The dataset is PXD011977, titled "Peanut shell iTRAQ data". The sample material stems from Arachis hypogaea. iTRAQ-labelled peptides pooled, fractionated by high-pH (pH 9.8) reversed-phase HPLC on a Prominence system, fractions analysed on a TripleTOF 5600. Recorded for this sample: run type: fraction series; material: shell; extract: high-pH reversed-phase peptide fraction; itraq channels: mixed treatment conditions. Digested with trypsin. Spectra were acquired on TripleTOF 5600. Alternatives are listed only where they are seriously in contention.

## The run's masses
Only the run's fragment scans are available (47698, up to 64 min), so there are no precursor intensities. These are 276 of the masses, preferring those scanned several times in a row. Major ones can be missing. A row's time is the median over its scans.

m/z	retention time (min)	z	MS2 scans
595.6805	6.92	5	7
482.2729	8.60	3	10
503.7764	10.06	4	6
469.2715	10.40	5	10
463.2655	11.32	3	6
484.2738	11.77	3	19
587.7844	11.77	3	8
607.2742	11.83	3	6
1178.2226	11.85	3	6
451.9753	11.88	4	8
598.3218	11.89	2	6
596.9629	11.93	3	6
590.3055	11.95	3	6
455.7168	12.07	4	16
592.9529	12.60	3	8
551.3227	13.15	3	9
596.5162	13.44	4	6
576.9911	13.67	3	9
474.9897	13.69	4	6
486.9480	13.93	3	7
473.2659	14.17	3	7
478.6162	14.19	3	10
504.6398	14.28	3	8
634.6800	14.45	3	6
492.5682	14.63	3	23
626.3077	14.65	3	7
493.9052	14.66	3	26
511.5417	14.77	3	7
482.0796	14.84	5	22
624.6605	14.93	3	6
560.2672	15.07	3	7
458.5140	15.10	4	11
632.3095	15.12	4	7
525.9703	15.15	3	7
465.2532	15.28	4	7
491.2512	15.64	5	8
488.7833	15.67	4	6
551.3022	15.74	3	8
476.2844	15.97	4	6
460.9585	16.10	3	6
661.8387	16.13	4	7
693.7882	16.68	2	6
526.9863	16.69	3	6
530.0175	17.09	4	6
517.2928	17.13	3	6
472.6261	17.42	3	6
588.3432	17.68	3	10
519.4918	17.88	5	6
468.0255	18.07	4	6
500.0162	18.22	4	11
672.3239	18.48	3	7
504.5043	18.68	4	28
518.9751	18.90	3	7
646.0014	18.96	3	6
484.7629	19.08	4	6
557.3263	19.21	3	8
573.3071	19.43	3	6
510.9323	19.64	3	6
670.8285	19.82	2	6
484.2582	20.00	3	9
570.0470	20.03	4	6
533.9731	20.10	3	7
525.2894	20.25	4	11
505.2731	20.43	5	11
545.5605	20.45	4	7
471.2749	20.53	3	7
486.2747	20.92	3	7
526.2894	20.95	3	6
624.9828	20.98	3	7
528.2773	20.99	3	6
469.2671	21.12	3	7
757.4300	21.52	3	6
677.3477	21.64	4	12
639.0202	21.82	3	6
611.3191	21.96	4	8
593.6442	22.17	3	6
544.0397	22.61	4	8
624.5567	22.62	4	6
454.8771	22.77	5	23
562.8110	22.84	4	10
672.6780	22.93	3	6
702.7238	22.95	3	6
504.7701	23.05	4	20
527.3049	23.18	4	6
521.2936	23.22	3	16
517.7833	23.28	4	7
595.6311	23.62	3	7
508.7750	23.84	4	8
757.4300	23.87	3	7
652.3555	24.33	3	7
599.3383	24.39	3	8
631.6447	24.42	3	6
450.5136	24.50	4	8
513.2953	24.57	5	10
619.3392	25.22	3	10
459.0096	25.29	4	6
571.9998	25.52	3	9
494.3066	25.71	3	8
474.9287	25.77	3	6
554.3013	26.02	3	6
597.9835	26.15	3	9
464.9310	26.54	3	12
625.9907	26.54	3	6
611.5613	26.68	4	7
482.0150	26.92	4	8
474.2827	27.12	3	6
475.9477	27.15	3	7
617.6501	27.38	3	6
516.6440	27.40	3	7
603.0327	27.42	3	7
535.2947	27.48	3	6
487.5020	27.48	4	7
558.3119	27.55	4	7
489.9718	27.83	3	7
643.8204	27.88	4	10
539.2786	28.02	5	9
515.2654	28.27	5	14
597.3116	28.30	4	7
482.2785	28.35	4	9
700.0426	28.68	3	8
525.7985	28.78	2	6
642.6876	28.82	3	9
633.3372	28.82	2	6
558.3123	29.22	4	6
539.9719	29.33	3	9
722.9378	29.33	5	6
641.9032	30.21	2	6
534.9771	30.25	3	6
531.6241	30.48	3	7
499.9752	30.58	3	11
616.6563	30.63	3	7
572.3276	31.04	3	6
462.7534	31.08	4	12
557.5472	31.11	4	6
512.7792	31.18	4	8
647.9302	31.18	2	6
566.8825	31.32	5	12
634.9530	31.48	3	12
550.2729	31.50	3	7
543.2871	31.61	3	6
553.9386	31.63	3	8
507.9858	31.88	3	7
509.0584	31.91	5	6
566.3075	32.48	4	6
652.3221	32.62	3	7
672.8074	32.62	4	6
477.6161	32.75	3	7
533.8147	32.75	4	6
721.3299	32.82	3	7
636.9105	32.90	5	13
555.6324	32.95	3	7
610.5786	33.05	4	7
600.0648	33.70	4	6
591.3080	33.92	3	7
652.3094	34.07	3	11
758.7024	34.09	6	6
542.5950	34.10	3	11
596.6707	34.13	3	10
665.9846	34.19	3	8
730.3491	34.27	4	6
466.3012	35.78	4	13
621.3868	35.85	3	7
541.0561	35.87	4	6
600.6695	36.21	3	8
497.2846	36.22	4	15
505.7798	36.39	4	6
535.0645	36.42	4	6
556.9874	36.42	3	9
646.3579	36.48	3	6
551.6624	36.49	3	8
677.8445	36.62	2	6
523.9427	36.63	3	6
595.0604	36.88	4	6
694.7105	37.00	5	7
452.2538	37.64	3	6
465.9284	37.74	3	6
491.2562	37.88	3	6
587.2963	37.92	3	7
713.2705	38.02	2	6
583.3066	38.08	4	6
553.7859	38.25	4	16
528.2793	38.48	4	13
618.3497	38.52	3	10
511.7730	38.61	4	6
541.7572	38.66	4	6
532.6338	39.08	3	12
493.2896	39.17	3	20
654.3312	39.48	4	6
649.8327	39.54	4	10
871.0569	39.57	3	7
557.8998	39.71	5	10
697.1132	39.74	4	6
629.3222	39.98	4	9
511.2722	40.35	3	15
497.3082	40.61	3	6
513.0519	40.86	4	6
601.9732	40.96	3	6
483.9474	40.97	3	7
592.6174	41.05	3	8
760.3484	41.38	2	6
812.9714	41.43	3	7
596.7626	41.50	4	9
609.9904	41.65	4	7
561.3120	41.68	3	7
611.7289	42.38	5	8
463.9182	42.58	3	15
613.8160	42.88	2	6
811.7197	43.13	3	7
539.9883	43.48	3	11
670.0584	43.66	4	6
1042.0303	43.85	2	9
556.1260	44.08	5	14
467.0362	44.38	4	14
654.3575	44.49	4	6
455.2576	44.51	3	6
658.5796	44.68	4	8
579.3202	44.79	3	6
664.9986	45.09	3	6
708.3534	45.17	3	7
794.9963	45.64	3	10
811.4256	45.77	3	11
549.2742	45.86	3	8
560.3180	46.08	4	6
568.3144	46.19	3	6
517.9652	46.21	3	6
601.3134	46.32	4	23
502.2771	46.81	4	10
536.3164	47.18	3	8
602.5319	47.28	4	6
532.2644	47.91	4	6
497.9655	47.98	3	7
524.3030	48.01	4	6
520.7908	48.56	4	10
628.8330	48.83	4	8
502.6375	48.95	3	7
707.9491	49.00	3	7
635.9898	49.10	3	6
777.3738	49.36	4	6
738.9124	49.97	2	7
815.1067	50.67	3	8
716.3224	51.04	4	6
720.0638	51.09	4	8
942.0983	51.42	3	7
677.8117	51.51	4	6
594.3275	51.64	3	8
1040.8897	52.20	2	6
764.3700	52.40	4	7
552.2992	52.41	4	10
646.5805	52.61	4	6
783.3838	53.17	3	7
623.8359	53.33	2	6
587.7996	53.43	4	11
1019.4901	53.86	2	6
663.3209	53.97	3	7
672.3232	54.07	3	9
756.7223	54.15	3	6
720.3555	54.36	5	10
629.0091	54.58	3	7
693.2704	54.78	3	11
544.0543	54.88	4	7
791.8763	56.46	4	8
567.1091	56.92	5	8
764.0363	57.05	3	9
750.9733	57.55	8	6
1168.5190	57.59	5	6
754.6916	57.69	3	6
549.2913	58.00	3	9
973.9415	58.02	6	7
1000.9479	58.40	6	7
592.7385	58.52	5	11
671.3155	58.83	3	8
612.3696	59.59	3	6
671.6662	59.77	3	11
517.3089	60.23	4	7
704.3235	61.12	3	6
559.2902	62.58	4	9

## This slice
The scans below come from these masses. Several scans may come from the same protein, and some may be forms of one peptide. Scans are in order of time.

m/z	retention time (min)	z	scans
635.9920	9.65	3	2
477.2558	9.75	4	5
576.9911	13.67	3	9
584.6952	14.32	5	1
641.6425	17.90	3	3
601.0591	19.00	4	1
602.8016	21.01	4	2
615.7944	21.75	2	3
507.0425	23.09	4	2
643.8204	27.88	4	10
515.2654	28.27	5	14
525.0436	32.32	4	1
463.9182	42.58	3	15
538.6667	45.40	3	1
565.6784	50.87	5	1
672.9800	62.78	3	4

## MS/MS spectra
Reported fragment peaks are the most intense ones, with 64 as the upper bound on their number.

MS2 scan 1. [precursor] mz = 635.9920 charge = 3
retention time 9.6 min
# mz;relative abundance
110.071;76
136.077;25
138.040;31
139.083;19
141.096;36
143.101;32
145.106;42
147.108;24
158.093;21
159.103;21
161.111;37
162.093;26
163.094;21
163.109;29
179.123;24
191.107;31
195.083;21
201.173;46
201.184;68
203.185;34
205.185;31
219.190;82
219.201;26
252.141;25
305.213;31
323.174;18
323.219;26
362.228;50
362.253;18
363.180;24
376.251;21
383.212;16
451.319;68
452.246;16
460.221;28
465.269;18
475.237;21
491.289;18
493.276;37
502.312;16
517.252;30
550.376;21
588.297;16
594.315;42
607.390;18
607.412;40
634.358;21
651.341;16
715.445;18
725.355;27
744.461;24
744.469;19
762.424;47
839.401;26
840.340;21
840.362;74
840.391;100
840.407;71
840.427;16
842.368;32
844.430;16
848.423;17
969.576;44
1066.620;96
Putative IDs:
- (itraq8)-GMTMDPPGAHGVK(itraq8) - 0.99
Annotation: imm H (110.071), intact tag (305.213), PPGA internal (323.174), b1+ (362.228), PGAH internal (363.180), y1+ (451.319), a2+ (465.269), b2+ (493.276), PPGAHG internal (517.252), y2+ (550.376), b3+ (594.315), y3+ (607.412), b4+ (725.355), y4+ (744.469), b5+ (840.391), y7+ (969.576), y8+ (1066.620)

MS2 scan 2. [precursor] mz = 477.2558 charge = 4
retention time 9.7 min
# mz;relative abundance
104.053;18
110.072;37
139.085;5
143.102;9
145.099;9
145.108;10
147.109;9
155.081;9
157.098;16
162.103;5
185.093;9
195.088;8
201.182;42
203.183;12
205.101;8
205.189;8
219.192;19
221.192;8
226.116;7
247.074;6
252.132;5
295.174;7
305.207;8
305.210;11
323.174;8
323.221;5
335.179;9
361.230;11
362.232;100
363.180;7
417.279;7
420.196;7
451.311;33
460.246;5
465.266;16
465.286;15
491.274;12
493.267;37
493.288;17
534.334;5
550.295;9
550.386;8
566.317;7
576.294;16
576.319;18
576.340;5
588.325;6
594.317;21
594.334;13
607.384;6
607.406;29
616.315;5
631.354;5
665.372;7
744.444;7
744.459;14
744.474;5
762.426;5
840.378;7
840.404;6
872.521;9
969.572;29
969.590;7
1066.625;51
Same neutral mass as scan 1, in a different charge state and at about the same time. The peaks in common include that scan's b3+, b5+, y1+, y2+, y3+, y4+, y7+ and y8+.
Putative IDs:
- (itraq8)-GMTMDPPGAHGVK(itraq8) - 0.99
Annotation: imm M (104.053), imm H (110.072), PG internal (155.081), GV internal (157.098), HG internal (195.088), PGA internal (226.116), MD internal (247.074), PPG internal (252.132), intact tag (305.210), PPGA internal (323.174), b1+ (362.232), PGAH internal (363.180), PGAHG internal (420.196), y1+ (451.311), a2+ (465.286), b2+ (493.267), y2+ (550.386), a3+ (566.317), b3-H2O+ (576.319), b3+ (594.317), y3+ (607.406), y4+ (744.474), b5+ (840.378), y6+ (872.521), y7+ (969.572), y8+ (1066.625)

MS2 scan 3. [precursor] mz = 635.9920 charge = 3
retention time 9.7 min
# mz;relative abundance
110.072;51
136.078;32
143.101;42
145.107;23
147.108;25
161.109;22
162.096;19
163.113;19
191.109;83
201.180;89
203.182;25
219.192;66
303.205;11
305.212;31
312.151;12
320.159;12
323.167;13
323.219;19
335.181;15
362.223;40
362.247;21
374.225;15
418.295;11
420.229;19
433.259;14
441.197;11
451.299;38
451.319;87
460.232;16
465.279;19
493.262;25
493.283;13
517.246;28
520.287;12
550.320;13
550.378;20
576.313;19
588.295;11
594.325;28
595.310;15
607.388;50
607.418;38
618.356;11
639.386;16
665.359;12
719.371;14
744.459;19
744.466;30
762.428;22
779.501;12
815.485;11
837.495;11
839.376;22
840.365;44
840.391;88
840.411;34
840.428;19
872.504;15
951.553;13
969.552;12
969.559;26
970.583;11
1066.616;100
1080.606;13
Same precursor as scan 1 and at about the same time. Recurring here: scan 1's b3+, b5+, y1+, y2+, y3+, y4+, y7+ and y8+.
Putative IDs:
- (itraq8)-GMTMDPPGAHGVK(itraq8) - 0.99
Annotation: imm H (110.072), intact tag (305.212), PPGA internal (323.167), b1+ (362.223), y1+ (451.319), PPGAH internal (460.232), a2+ (465.279), b2+ (493.283), PPGAHG internal (517.246), y2+ (550.378), b3-H2O+ (576.313), b3+ (594.325), y3+ (607.418), b12-H2O++ (719.371), y4+ (744.466), y5+ (815.485), b5+ (840.391), y6+ (872.504), y7+ (969.559), y8+ (1066.616)

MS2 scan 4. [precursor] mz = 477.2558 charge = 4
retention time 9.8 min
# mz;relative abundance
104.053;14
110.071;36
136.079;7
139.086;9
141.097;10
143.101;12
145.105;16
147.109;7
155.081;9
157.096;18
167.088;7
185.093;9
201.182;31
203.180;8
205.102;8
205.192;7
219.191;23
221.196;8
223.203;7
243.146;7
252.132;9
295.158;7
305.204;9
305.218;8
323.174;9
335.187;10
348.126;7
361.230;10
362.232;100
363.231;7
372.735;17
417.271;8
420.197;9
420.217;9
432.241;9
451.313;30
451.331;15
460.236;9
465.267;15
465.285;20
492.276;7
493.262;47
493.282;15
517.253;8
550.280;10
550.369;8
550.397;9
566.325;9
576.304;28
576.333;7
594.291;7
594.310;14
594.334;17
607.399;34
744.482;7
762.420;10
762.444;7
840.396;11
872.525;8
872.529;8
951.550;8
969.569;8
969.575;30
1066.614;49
Same precursor as scan 2 and at about the same time. Shared peaks include scan 2's b5+, y1+, y2+, y3+, y4+, y6+, y7+ and y8+.
Putative IDs:
- (itraq8)-GMTMDPPGAHGVK(itraq8) - 0.99
Annotation: imm M (104.053), imm H (110.071), PG internal (155.081), GV internal (157.096), PPG internal (252.132), PPGA internal (323.174), TMD internal (348.126), b1+ (362.232), b1+ iso1 (363.231), y4++ (372.735), PGAHG internal (420.197), y1+ (451.313), PPGAH internal (460.236), a2+ (465.285), b2+ (493.282), PPGAHG internal (517.253), y2+ (550.397), a3+ (566.325), b3-H2O+ (576.304), b3+ (594.334), y3+ (607.399), y4+ (744.482), b5+ (840.396), y6+ (872.525), y7+ (969.575), y8+ (1066.614)

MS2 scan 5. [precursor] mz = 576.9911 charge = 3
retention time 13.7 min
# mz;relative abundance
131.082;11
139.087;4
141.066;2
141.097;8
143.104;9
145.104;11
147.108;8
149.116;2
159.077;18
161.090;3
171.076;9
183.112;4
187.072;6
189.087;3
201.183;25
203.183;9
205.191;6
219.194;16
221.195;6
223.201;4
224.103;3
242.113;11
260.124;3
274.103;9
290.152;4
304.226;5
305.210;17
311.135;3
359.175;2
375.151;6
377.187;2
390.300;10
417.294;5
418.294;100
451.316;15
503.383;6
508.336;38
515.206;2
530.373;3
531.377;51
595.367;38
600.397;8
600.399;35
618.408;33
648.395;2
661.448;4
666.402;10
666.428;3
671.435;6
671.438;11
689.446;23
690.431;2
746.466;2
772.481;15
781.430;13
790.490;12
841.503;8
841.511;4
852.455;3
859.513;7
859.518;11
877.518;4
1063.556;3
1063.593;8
Putative IDs:
- (itraq8)-LISATSADASGK(itraq8) - 0.99
Annotation: SA-CO internal (131.082), SA-H2O internal (141.066), SA internal (159.077), TS-CO internal (161.090), TS-H2O internal (171.076), AD internal (187.072), TS internal (189.087), SAT-H2O internal (242.113), SAT internal (260.124), SAD internal (274.103), intact tag (305.210), TSAD internal (375.151), a1+ (390.300), b1+ (418.294), y1+ (451.316), a2+ (503.383), y2+ (508.336), b2+ (531.377), y3+ (595.367), b3-H2O+ (600.399), b3+ (618.408), y4-H2O+ (648.395), a4+ (661.448), y4+ (666.402), b4-H2O+ (671.438), b4+ (689.446), b5-H2O+ (772.481), y5+ (781.430), b5+ (790.490), y6+ (852.455), b6-H2O+ (859.518), b6+ (877.518), b8+ (1063.593)

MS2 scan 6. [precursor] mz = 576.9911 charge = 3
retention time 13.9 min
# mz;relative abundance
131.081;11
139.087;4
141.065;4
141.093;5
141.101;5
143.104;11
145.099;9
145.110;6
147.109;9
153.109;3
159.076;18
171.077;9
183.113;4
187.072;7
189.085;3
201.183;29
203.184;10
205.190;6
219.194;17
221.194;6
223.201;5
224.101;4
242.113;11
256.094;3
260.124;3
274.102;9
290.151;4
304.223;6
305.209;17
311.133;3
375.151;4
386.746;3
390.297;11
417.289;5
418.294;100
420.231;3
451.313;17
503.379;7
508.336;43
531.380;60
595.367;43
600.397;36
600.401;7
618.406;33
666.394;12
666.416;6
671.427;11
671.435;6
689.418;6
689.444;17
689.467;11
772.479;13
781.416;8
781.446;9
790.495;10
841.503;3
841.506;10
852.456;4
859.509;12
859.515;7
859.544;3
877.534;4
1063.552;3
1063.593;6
Same precursor as scan 5 and at about the same time. Recurring here: that scan's b6+, b8+, y1+, y2+, y3+, y4+, y5+ and y6+.
Putative IDs:
- (itraq8)-LISATSADASGK(itraq8) - 0.99
Annotation: SA-CO internal (131.081), SA-H2O internal (141.065), SA internal (159.076), TS-H2O internal (171.077), AD internal (187.072), TS internal (189.085), SAT-H2O internal (242.113), SAD-H2O internal (256.094), SAT internal (260.124), SAD internal (274.102), intact tag (305.209), TSAD internal (375.151), a1+ (390.297), b1+ (418.294), y1+ (451.313), a2+ (503.379), y2+ (508.336), b2+ (531.380), y3+ (595.367), b3-H2O+ (600.401), b3+ (618.406), y4+ (666.416), b4-H2O+ (671.435), b4+ (689.444), b5-H2O+ (772.479), y5+ (781.446), b5+ (790.495), y6+ (852.456), b6-H2O+ (859.515), b6+ (877.534), b8+ (1063.593)

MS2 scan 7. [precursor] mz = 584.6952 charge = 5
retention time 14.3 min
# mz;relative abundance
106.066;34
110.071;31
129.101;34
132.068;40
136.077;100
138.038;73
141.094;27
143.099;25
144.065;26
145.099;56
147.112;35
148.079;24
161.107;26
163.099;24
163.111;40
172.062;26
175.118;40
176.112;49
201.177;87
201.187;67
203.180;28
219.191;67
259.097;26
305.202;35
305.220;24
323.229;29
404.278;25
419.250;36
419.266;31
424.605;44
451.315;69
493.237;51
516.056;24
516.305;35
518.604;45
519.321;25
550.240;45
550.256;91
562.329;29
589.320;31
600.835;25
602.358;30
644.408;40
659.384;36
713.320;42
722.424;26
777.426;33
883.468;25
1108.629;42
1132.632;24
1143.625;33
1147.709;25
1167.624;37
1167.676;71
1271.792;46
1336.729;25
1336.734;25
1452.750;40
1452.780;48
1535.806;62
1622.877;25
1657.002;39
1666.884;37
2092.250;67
Putative IDs:
- (itraq8)-YK(itraq8)NEGHDTIVLAGAEYGSGSSR - 0.90
Annotation: imm H (110.071), imm Y (136.077), y1+ (175.118), y5+ (493.237), b8+++ (518.604), y6+ (550.256), b10+++ (589.320), b5++ (600.835), y7+ (713.320), b8++ (777.426), b10++ (883.468), b4+ (1143.625), b7+ (1452.780), b8-H2O+ (1535.806), b9+ (1666.884)

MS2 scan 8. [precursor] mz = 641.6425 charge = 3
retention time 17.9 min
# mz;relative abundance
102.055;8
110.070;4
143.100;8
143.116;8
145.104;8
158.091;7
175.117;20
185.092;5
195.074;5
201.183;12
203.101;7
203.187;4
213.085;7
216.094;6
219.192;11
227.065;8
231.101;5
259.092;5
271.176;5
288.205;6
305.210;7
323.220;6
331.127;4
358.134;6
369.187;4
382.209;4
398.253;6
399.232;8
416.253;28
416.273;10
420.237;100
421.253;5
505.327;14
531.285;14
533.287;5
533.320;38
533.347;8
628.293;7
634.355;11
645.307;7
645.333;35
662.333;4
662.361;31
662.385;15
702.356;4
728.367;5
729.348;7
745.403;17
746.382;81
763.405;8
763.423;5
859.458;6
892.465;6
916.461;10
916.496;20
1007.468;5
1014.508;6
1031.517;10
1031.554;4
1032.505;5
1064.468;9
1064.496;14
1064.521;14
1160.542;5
Putative IDs:
- (itraq8)-DLETEDGLTNDQLR - 0.99
Annotation: imm E (102.055), y1-NH3+ (158.091), y1+ (175.117), TN internal (216.094), y2-NH3+ (271.176), y2+ (288.205), intact tag (305.210), TND internal (331.127), NDQ internal (358.134), y3-H2O+ (398.253), y3-NH3+ (399.232), y3+ (416.253), b1+ (420.237), a2+ (505.327), y4+ (531.285), b2+ (533.320), y5-NH3+ (628.293), a3+ (634.355), y5+ (645.333), b3+ (662.361), y6-H2O+ (728.367), y6-NH3+ (729.348), b4-H2O+ (745.403), y6+ (746.382), b4+ (763.405), y7+ (859.458), b5+ (892.465), y8+ (916.496), b6+ (1007.468), y9+ (1031.517), y9+ iso1 (1032.505), b7+ (1064.496), y10+ (1160.542)

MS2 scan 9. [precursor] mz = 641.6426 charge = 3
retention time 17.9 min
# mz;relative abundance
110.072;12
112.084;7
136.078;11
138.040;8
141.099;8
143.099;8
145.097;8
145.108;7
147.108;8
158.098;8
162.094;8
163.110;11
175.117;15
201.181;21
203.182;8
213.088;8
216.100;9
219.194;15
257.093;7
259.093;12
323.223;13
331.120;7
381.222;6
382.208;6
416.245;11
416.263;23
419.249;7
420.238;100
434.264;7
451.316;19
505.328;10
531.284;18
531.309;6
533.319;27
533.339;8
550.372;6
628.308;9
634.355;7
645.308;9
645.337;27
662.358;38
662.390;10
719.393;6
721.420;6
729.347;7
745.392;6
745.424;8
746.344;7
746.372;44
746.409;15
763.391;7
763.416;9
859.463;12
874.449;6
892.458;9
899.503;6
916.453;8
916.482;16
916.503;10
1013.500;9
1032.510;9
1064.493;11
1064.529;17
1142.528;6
Same precursor as scan 8 and at about the same time. The peaks in common include that scan's b7+, y1+, y3+, y4+, y5+, y6+, y7+ and y8+.
Putative IDs:
- (itraq8)-DLETEDGLTNDQLR - 0.99
Annotation: imm R-NH3 (112.084), y1-NH3+ (158.098), y1+ (175.117), TN internal (216.100), TND internal (331.120), y3+ (416.263), b1+ (420.238), a2+ (505.328), y4+ (531.284), b2+ (533.319), y5-NH3+ (628.308), a3+ (634.355), y5+ (645.337), b3+ (662.358), y6-NH3+ (729.347), b4-H2O+ (745.392), y6+ (746.372), b4+ (763.416), y7+ (859.463), b5-H2O+ (874.449), b5+ (892.458), y8+ (916.482), y9-H2O+ (1013.500), b7+ (1064.493), y10-H2O+ (1142.528)

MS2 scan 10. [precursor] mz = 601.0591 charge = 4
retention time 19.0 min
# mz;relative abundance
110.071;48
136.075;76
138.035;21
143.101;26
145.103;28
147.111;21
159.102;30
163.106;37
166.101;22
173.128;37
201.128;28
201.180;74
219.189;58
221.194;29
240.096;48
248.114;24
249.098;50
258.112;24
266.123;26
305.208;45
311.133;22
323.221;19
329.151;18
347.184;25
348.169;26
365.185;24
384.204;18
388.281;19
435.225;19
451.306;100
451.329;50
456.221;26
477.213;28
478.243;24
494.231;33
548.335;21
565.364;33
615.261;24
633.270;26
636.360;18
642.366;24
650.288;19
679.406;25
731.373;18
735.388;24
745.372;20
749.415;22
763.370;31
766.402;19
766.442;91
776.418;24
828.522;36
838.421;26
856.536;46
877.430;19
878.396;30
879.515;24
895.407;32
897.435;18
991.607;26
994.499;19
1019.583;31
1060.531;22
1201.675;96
Putative IDs:
- QHVESSLGGVTVEQAISNNK(itraq8) - 0.99
Annotation: imm H (110.071), b2-H2O+ (248.114), b2-NH3+ (249.098), b2+ (266.123), intact tag (305.208), EQA-H2O internal (311.133), EQA internal (329.151), b3-H2O+ (347.184), b3-NH3+ (348.169), b3+ (365.185), y1+ (451.329), b4-NH3+ (477.213), b4+ (494.231), y2-NH3+ (548.335), y2+ (565.364), b6-H2O+ (650.288), y3+ (679.406), y4-NH3+ (749.415), b7-H2O+ (763.370), y4+ (766.442), b8+ (838.421), b9-H2O+ (877.430), b9-NH3+ (878.396), y5+ (879.515), b9+ (895.407), b10+ (994.499)

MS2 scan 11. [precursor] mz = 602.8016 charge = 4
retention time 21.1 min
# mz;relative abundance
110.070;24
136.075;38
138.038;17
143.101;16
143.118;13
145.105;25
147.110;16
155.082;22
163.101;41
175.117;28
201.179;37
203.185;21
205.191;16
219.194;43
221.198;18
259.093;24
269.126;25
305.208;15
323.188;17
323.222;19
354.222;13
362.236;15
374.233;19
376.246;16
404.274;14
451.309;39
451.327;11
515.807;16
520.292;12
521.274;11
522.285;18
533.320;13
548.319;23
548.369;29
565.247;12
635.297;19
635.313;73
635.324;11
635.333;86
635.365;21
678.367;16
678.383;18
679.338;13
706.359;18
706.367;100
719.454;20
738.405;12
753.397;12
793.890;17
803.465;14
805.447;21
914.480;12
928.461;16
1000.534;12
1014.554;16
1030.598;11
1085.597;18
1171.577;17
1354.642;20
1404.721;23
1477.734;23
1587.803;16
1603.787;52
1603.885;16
Putative IDs:
- (itraq8)-SENAVQANMEFEFK(itraq8)R - 0.99
Annotation: y1+ (175.117), intact tag (305.208), y5++ (515.807), b2+ (521.274), b3+ (635.333), a4+ (678.367), b4+ (706.367), y9++ (738.405), y10-NH3++ (793.890), b5+ (805.447), y14-NH3++ (1000.534), y5+ (1030.598), y8+ (1404.721), y10+ (1603.787)

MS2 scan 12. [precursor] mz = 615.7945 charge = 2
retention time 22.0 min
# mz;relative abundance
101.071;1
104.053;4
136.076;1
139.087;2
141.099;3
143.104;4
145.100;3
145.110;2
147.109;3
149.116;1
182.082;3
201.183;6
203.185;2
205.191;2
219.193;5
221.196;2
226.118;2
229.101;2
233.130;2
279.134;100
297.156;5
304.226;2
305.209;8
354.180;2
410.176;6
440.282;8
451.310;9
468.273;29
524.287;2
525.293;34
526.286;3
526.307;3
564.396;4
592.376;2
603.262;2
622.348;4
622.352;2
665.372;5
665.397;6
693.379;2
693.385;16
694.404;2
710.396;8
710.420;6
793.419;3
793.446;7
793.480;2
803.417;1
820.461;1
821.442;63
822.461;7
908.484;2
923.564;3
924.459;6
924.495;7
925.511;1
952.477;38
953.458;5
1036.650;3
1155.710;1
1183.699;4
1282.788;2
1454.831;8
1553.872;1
Putative IDs:
- (itraq8)-YGPAQMPY - 0.99
Annotation: imm Q (101.071), imm M (104.053), imm Y (136.076), y1+ (182.082), GPA internal (226.118), MP internal (229.101), y2+ (279.134), PAQ internal (297.156), intact tag (305.209), GPAQ internal (354.180), y3+ (410.176), a1+ (440.282), b1+ (468.273), b2+ (525.293), b3+ (622.348), a4+ (665.397), b4+ (693.385), a5+ (793.446), b5-H2O+ (803.417), b5+ (821.442), a6+ (924.495), a6+ iso1 (925.511), b6+ (952.477)

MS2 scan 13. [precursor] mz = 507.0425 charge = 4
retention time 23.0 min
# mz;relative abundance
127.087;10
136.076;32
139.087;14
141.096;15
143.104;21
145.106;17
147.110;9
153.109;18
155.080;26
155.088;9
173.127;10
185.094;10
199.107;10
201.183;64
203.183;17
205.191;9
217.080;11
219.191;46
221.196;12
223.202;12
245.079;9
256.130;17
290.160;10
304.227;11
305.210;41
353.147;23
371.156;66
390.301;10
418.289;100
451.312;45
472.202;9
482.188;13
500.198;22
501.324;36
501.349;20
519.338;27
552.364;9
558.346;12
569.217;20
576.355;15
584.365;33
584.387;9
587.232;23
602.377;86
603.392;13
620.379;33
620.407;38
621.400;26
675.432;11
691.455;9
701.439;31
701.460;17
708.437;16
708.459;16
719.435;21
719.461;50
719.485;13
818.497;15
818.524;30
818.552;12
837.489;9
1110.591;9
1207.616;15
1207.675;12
Putative IDs:
- (itraq8)-ITTVVPGTDESIGK(itraq8) - 0.99
Annotation: PGT internal (256.130), intact tag (305.210), PGTD internal (371.156), a1+ (390.301), b1+ (418.289), y1+ (451.312), PGTDE internal (500.198), b2-H2O+ (501.324), b2+ (519.338), PGTDES internal (587.232), b3-H2O+ (602.377), b3+ (620.379), y3+ (621.400), y4-NH3+ (691.455), b4-H2O+ (701.460), y4+ (708.459), b4+ (719.461), b5+ (818.524), y5+ (837.489), y8+ (1110.591), y9+ (1207.675)

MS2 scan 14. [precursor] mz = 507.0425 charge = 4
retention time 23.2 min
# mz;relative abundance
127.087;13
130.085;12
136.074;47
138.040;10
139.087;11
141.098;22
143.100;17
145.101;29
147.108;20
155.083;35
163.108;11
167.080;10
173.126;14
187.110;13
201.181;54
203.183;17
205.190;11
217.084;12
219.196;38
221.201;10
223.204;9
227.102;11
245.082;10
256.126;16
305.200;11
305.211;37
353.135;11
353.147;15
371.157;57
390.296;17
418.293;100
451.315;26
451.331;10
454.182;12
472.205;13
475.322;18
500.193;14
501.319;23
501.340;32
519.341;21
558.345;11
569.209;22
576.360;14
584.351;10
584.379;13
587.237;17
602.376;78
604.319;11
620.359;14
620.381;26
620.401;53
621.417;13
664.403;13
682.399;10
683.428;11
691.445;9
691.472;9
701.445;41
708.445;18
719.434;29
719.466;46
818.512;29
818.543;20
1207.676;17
The same precursor as scan 13 and at about the same time. Recurring here: scan 13's b1+, b2+, b4+, y1+, y4+ and y9+.
Putative IDs:
- (itraq8)-ITTVVPGTDESIGK(itraq8) - 0.99
Annotation: PGT internal (256.126), intact tag (305.211), PGTD internal (371.157), a1+ (390.296), b1+ (418.293), y1+ (451.315), PGTDE internal (500.193), b2-H2O+ (501.340), b2+ (519.341), b3-H2O+ (602.376), y9++ (604.319), b3+ (620.401), y3+ (621.417), y4-NH3+ (691.445), b4-H2O+ (701.445), y4+ (708.445), b4+ (719.466), b5+ (818.543), y9+ (1207.676)

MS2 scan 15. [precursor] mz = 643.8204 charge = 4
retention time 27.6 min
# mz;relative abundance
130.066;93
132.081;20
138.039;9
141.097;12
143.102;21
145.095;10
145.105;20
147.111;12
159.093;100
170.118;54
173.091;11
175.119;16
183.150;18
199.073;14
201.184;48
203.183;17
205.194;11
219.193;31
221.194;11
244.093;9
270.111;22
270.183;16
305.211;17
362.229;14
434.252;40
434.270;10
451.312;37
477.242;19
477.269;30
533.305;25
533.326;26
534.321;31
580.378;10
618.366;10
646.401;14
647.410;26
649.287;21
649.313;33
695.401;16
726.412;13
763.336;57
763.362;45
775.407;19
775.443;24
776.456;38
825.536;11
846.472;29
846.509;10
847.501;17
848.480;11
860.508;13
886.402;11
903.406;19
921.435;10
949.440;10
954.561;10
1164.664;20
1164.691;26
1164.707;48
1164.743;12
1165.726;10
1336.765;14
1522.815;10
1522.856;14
Putative IDs:
- (itraq8)-GDGDNWTADTAPIEAFK(itraq8)R - 0.99
Annotation: imm W (159.093), y1+ (175.119), intact tag (305.211), b1+ (362.229), b2+ (477.269), y6++ (534.321), y8++ (618.366), b4+ (649.313), y10++ (726.412), b5+ (763.362), y4+ (825.536), a6+ (921.435), b6+ (949.440), y5+ (954.561), y7+ (1164.707), y7+ iso1 (1165.726), y9+ (1336.765), y11+ (1522.856)

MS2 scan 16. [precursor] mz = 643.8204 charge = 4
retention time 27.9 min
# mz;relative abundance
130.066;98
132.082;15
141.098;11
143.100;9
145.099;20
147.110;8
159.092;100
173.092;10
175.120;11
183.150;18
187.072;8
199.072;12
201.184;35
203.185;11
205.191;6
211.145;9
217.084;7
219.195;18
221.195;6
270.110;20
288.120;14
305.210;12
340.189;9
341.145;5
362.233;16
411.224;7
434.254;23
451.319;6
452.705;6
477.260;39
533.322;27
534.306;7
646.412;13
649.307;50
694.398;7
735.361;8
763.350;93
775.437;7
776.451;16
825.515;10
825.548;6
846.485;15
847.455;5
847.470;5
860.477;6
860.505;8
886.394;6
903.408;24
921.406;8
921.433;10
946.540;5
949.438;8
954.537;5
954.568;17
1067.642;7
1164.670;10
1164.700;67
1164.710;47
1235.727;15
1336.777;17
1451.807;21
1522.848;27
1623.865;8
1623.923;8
The same precursor as scan 15 and at about the same time. Recurring here: scan 15's b4+, b5+, b6+, y1+, y5+, y7+, y9+ and y11+.
Putative IDs:
- (itraq8)-GDGDNWTADTAPIEAFK(itraq8)R - 0.99
Annotation: TA-CO internal (145.099), imm W (159.092), TA internal (173.092), y1+ (175.120), PI-CO internal (183.150), AD internal (187.072), DT-H2O internal (199.072), PI internal (211.145), DT internal (217.084), TAD-H2O internal (270.110), TAD internal (288.120), intact tag (305.210), PIE internal (340.189), b1+ (362.233), APIE internal (411.224), b2+ (477.260), b4+ (649.307), a5+ (735.361), b5+ (763.350), y4+ (825.515), a6+ (921.433), b6+ (949.438), y5+ (954.568), y6+ (1067.642), y7+ (1164.700), y8+ (1235.727), y9+ (1336.777), y10+ (1451.807), y11+ (1522.848), y12+ (1623.923)

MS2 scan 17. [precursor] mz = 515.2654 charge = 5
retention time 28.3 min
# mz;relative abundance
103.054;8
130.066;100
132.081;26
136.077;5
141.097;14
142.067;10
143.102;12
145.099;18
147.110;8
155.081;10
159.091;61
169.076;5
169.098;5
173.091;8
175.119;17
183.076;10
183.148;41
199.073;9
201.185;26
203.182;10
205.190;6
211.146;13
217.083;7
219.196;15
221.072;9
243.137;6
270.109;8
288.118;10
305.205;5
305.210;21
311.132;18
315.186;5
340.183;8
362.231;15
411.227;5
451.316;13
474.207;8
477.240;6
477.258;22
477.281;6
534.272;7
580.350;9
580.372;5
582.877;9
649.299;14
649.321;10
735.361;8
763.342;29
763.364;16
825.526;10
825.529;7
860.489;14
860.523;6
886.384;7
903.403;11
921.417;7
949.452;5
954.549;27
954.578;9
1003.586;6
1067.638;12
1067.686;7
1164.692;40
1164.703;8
The same neutral mass as scan 15, in a different charge state. The peaks in common include scan 15's b1+, b2+, b4+, b6+, y1+, y4+, y5+ and y7+.
Putative IDs:
- (itraq8)-GDGDNWTADTAPIEAFK(itraq8)R - 0.99
Annotation: imm W (159.091), y1+ (175.119), TAD-H2O internal (270.109), TAD internal (288.118), intact tag (305.210), PIE internal (340.183), b1+ (362.231), APIE internal (411.227), b2+ (477.258), b3+ (534.272), y7++ (582.877), b4+ (649.299), a5+ (735.361), b5+ (763.342), y4+ (825.526), b6+ (949.452), y5+ (954.578), y6+ (1067.638), y7+ (1164.703)

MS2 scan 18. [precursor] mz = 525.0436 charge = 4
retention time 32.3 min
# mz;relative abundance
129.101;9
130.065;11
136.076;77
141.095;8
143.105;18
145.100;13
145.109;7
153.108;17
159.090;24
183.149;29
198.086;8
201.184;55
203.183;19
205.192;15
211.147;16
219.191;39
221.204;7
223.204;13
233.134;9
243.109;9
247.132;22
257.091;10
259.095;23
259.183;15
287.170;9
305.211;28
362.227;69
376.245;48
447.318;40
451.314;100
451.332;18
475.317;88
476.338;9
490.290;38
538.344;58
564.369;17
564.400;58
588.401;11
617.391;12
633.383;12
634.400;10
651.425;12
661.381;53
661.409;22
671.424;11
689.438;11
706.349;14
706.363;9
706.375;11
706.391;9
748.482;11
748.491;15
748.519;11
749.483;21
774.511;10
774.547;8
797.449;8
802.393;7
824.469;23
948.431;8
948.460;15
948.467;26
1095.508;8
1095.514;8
Putative IDs:
- (itraq8)-ANTDNQFIDPLLK(itraq8) - 0.99
Annotation: intact tag (305.211), b1+ (376.245), y1+ (451.314), b2+ (490.290), y2+ (564.400), b4+ (706.363), y4+ (774.547), b5-H2O+ (802.393), b6+ (948.467), b7+ (1095.514)

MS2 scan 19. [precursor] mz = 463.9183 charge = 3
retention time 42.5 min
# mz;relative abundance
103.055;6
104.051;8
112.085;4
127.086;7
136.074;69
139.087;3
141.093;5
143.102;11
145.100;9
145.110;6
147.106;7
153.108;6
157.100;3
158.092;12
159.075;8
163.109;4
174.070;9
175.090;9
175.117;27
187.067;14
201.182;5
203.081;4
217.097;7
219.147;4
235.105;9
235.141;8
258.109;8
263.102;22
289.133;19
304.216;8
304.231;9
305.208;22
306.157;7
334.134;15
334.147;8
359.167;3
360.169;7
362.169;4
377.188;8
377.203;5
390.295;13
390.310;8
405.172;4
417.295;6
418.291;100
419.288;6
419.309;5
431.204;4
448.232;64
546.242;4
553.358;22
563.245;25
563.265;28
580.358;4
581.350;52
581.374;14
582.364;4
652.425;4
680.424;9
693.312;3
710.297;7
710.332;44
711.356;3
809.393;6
Putative IDs:
- (itraq8)-LYVFDAAMR - 0.99
Annotation: imm M (104.051), imm R-NH3 (112.085), imm Y (136.074), y1-NH3+ (158.092), DA-CO internal (159.075), AM-CO internal (175.090), y1+ (175.117), DA internal (187.067), AM internal (203.081), FD-CO internal (235.105), DAA internal (258.109), FD internal (263.102), y2-NH3+ (289.133), intact tag (305.208), y2+ (306.157), FDA internal (334.134), y3-NH3+ (360.169), VFD internal (362.169), y3+ (377.203), a1+ (390.295), FDAA internal (405.172), b1+ (418.291), b1+ iso1 (419.288), y4-NH3+ (431.204), y4+ (448.232), y5-NH3+ (546.242), a2+ (553.358), y5+ (563.265), b2+ (581.350), a3+ (652.425), b3+ (680.424), y6-NH3+ (693.312), y6+ (710.332), y7+ (809.393)

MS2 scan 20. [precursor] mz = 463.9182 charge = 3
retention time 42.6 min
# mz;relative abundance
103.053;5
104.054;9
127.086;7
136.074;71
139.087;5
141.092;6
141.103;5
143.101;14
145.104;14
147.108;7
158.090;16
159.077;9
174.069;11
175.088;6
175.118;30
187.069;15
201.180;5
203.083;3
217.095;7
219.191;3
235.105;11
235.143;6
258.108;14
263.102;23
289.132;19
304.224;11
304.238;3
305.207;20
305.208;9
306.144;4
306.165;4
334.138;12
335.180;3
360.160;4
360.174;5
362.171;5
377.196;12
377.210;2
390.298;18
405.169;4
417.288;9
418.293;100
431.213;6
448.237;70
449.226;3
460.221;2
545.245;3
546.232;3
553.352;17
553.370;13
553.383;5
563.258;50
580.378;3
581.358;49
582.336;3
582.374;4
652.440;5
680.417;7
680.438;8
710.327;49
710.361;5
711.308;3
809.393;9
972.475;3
The same precursor as scan 19 and at about the same time. Recurring here: that scan's b3+, y1+, y2+, y3+, y4+, y5+, y6+ and y7+.
Putative IDs:
- (itraq8)-LYVFDAAMR - 0.99
Annotation: imm M (104.054), imm Y (136.074), y1-NH3+ (158.090), DA-CO internal (159.077), AM-CO internal (175.088), y1+ (175.118), DA internal (187.069), AM internal (203.083), FD-CO internal (235.105), DAA internal (258.108), FD internal (263.102), y2-NH3+ (289.132), intact tag (305.208), y2+ (306.165), FDA internal (334.138), y3-NH3+ (360.174), VFD internal (362.171), y3+ (377.196), a1+ (390.298), FDAA internal (405.169), b1+ (418.293), y4-NH3+ (431.213), y4+ (448.237), y5-H2O+ (545.245), y5-NH3+ (546.232), a2+ (553.370), y5+ (563.258), b2+ (581.358), a3+ (652.440), b3+ (680.438), y6+ (710.327), y7+ (809.393)

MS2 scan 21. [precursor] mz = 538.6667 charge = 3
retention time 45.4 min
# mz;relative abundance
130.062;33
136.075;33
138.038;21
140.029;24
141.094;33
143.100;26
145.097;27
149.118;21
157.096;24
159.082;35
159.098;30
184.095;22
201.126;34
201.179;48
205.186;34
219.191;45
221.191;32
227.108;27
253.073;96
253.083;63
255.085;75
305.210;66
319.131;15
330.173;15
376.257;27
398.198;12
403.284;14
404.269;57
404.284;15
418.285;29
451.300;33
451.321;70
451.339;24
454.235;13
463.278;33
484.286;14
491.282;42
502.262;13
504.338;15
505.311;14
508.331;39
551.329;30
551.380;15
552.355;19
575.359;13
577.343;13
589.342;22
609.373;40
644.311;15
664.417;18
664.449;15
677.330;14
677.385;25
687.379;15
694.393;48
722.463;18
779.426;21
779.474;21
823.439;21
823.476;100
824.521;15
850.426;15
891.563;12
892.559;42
Putative IDs:
- (itraq8)-VFLN(deam)IITGK(itraq8) - 0.90
- (itraq8)-VFLNIITGK(itraq8) via the M+1 peak - 0.10
Deamidation and a 13C precursor both add about 1 Da.
Annotation for the leading candidate: y3++ (305.210), b1+ (404.284), y5++ (418.285), y1+ (451.321), y2+ (508.331), b2+ (551.329), y3+ (609.373), b3+ (664.449), y4+ (722.463), b4+ (779.474), b5+ (892.559)

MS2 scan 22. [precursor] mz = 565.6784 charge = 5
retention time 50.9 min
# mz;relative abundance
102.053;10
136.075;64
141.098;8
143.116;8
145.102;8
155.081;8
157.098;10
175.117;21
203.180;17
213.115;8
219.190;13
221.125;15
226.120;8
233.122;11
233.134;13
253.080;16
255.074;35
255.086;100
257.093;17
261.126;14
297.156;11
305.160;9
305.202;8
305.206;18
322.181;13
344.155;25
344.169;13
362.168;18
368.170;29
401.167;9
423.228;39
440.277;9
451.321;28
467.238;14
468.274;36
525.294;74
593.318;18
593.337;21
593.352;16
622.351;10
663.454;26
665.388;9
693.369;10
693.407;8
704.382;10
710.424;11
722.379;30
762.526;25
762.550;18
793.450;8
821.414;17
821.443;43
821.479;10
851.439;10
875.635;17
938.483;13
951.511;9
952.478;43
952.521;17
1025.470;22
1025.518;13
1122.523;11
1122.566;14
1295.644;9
Against scan 12, this peptide measures about 1593.78 Da heavier. Recurring here: that scan's b1+, b2+, b3+, b4+, b5+ and b6+.
Putative IDs:
- (itraq8)-YGPAQMPYTLLYPSSEEGLTFR - 0.99
Annotation: imm E (102.053), imm Y (136.075), GP internal (155.081), y1+ (175.117), GPA internal (226.120), PY internal (261.126), PAQ internal (297.156), y2-NH3+ (305.160), intact tag (305.206), y2+ (322.181), PYT-H2O internal (344.155), PYT internal (362.168), PSSE internal (401.167), y3+ (423.228), a1+ (440.277), b1+ (468.274), b2+ (525.294), y5+ (593.337), b3+ (622.351), a4+ (665.388), b4+ (693.369), y6-H2O+ (704.382), y6+ (722.379), a5+ (793.450), b5+ (821.443), y7+ (851.439), y8+ (938.483), b6+ (952.478), y9+ (1025.470), y10+ (1122.523), b9-H2O+ (1295.644)

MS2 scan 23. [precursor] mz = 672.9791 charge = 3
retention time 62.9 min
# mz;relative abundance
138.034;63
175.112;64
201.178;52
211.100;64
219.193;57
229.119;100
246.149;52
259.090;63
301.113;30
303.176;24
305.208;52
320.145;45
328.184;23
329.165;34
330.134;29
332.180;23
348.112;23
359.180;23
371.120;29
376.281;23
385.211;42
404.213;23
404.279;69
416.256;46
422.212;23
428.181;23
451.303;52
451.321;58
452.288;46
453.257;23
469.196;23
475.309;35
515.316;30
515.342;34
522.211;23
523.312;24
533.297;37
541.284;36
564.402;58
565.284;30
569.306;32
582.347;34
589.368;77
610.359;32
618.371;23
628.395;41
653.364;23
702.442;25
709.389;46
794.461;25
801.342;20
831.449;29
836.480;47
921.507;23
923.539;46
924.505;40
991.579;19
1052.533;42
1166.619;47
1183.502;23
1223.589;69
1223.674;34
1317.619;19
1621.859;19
Putative IDs: no confident match

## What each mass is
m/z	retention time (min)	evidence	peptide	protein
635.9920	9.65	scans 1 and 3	(itraq8)-GMTMDPPGAHGVK(itraq8)	aconitate hydratase (A0A445BWT0)
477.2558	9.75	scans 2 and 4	(itraq8)-GMTMDPPGAHGVK(itraq8)	aconitate hydratase (A0A445BWT0)
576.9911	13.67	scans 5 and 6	(itraq8)-LISATSADASGK(itraq8)	Lipoxygenase (A0A445BMH6)
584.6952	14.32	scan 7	(itraq8)-YK(itraq8)NEGHDTIVLAGAEYGSGSSR	aconitate hydratase (A0A445BWT0)
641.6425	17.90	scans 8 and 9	(itraq8)-DLETEDGLTNDQLR	accA2
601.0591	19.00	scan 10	QHVESSLGGVTVEQAISNNK(itraq8)	Lipoxygenase (A0A445BMH6)
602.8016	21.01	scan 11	(itraq8)-SENAVQANMEFEFK(itraq8)R	a variant or close relative of aconitate hydratase (A0A445BWT0)
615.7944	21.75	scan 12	(itraq8)-YGPAQMPY	Lipoxygenase (A0A445BMH6)
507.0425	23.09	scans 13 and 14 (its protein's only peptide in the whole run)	(itraq8)-ITTVVPGTDESIGK(itraq8)	ACT domain-containing protein (A0A445DN93) (rests on one peptide)
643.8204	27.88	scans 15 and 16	(itraq8)-GDGDNWTADTAPIEAFK(itraq8)R	Lipoxygenase (A0A445BMH6)
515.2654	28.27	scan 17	(itraq8)-GDGDNWTADTAPIEAFK(itraq8)R	Lipoxygenase (A0A445BMH6)
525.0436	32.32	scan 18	(itraq8)-ANTDNQFIDPLLK(itraq8)	a variant or close relative of accA2
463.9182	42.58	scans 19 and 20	(itraq8)-LYVFDAAMR	aconitate hydratase (A0A445BWT0)
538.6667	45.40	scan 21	(itraq8)-VFLN(deam)IITGK(itraq8)	Lipoxygenase (A0A445BMH6)
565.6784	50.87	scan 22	(itraq8)-YGPAQMPYTLLYPSSEEGLTFR	Lipoxygenase (A0A445BMH6)
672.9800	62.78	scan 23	unassigned	-

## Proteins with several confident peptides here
- Scans 1, 2, 3, 4, 7, 11, 19 and 20: 4 peptides of aconitate hydratase (Ahy_A08g039624, A0A445BWT0) or of its close relatives.
- Scans 5, 6, 10, 12, 15, 16, 17, 21 and 22: 6 peptides of Lipoxygenase (Ahy_A09g045482, A0A445BMH6). These scans cover residues 72-83, 413-432, 761-769, 796-813 and 838-859 of its 867 residues.
- Scans 8, 9 and 18: 2 peptides of acetyl-CoA carboxytransferase (accA2, E6Y6R9) or of its close relatives.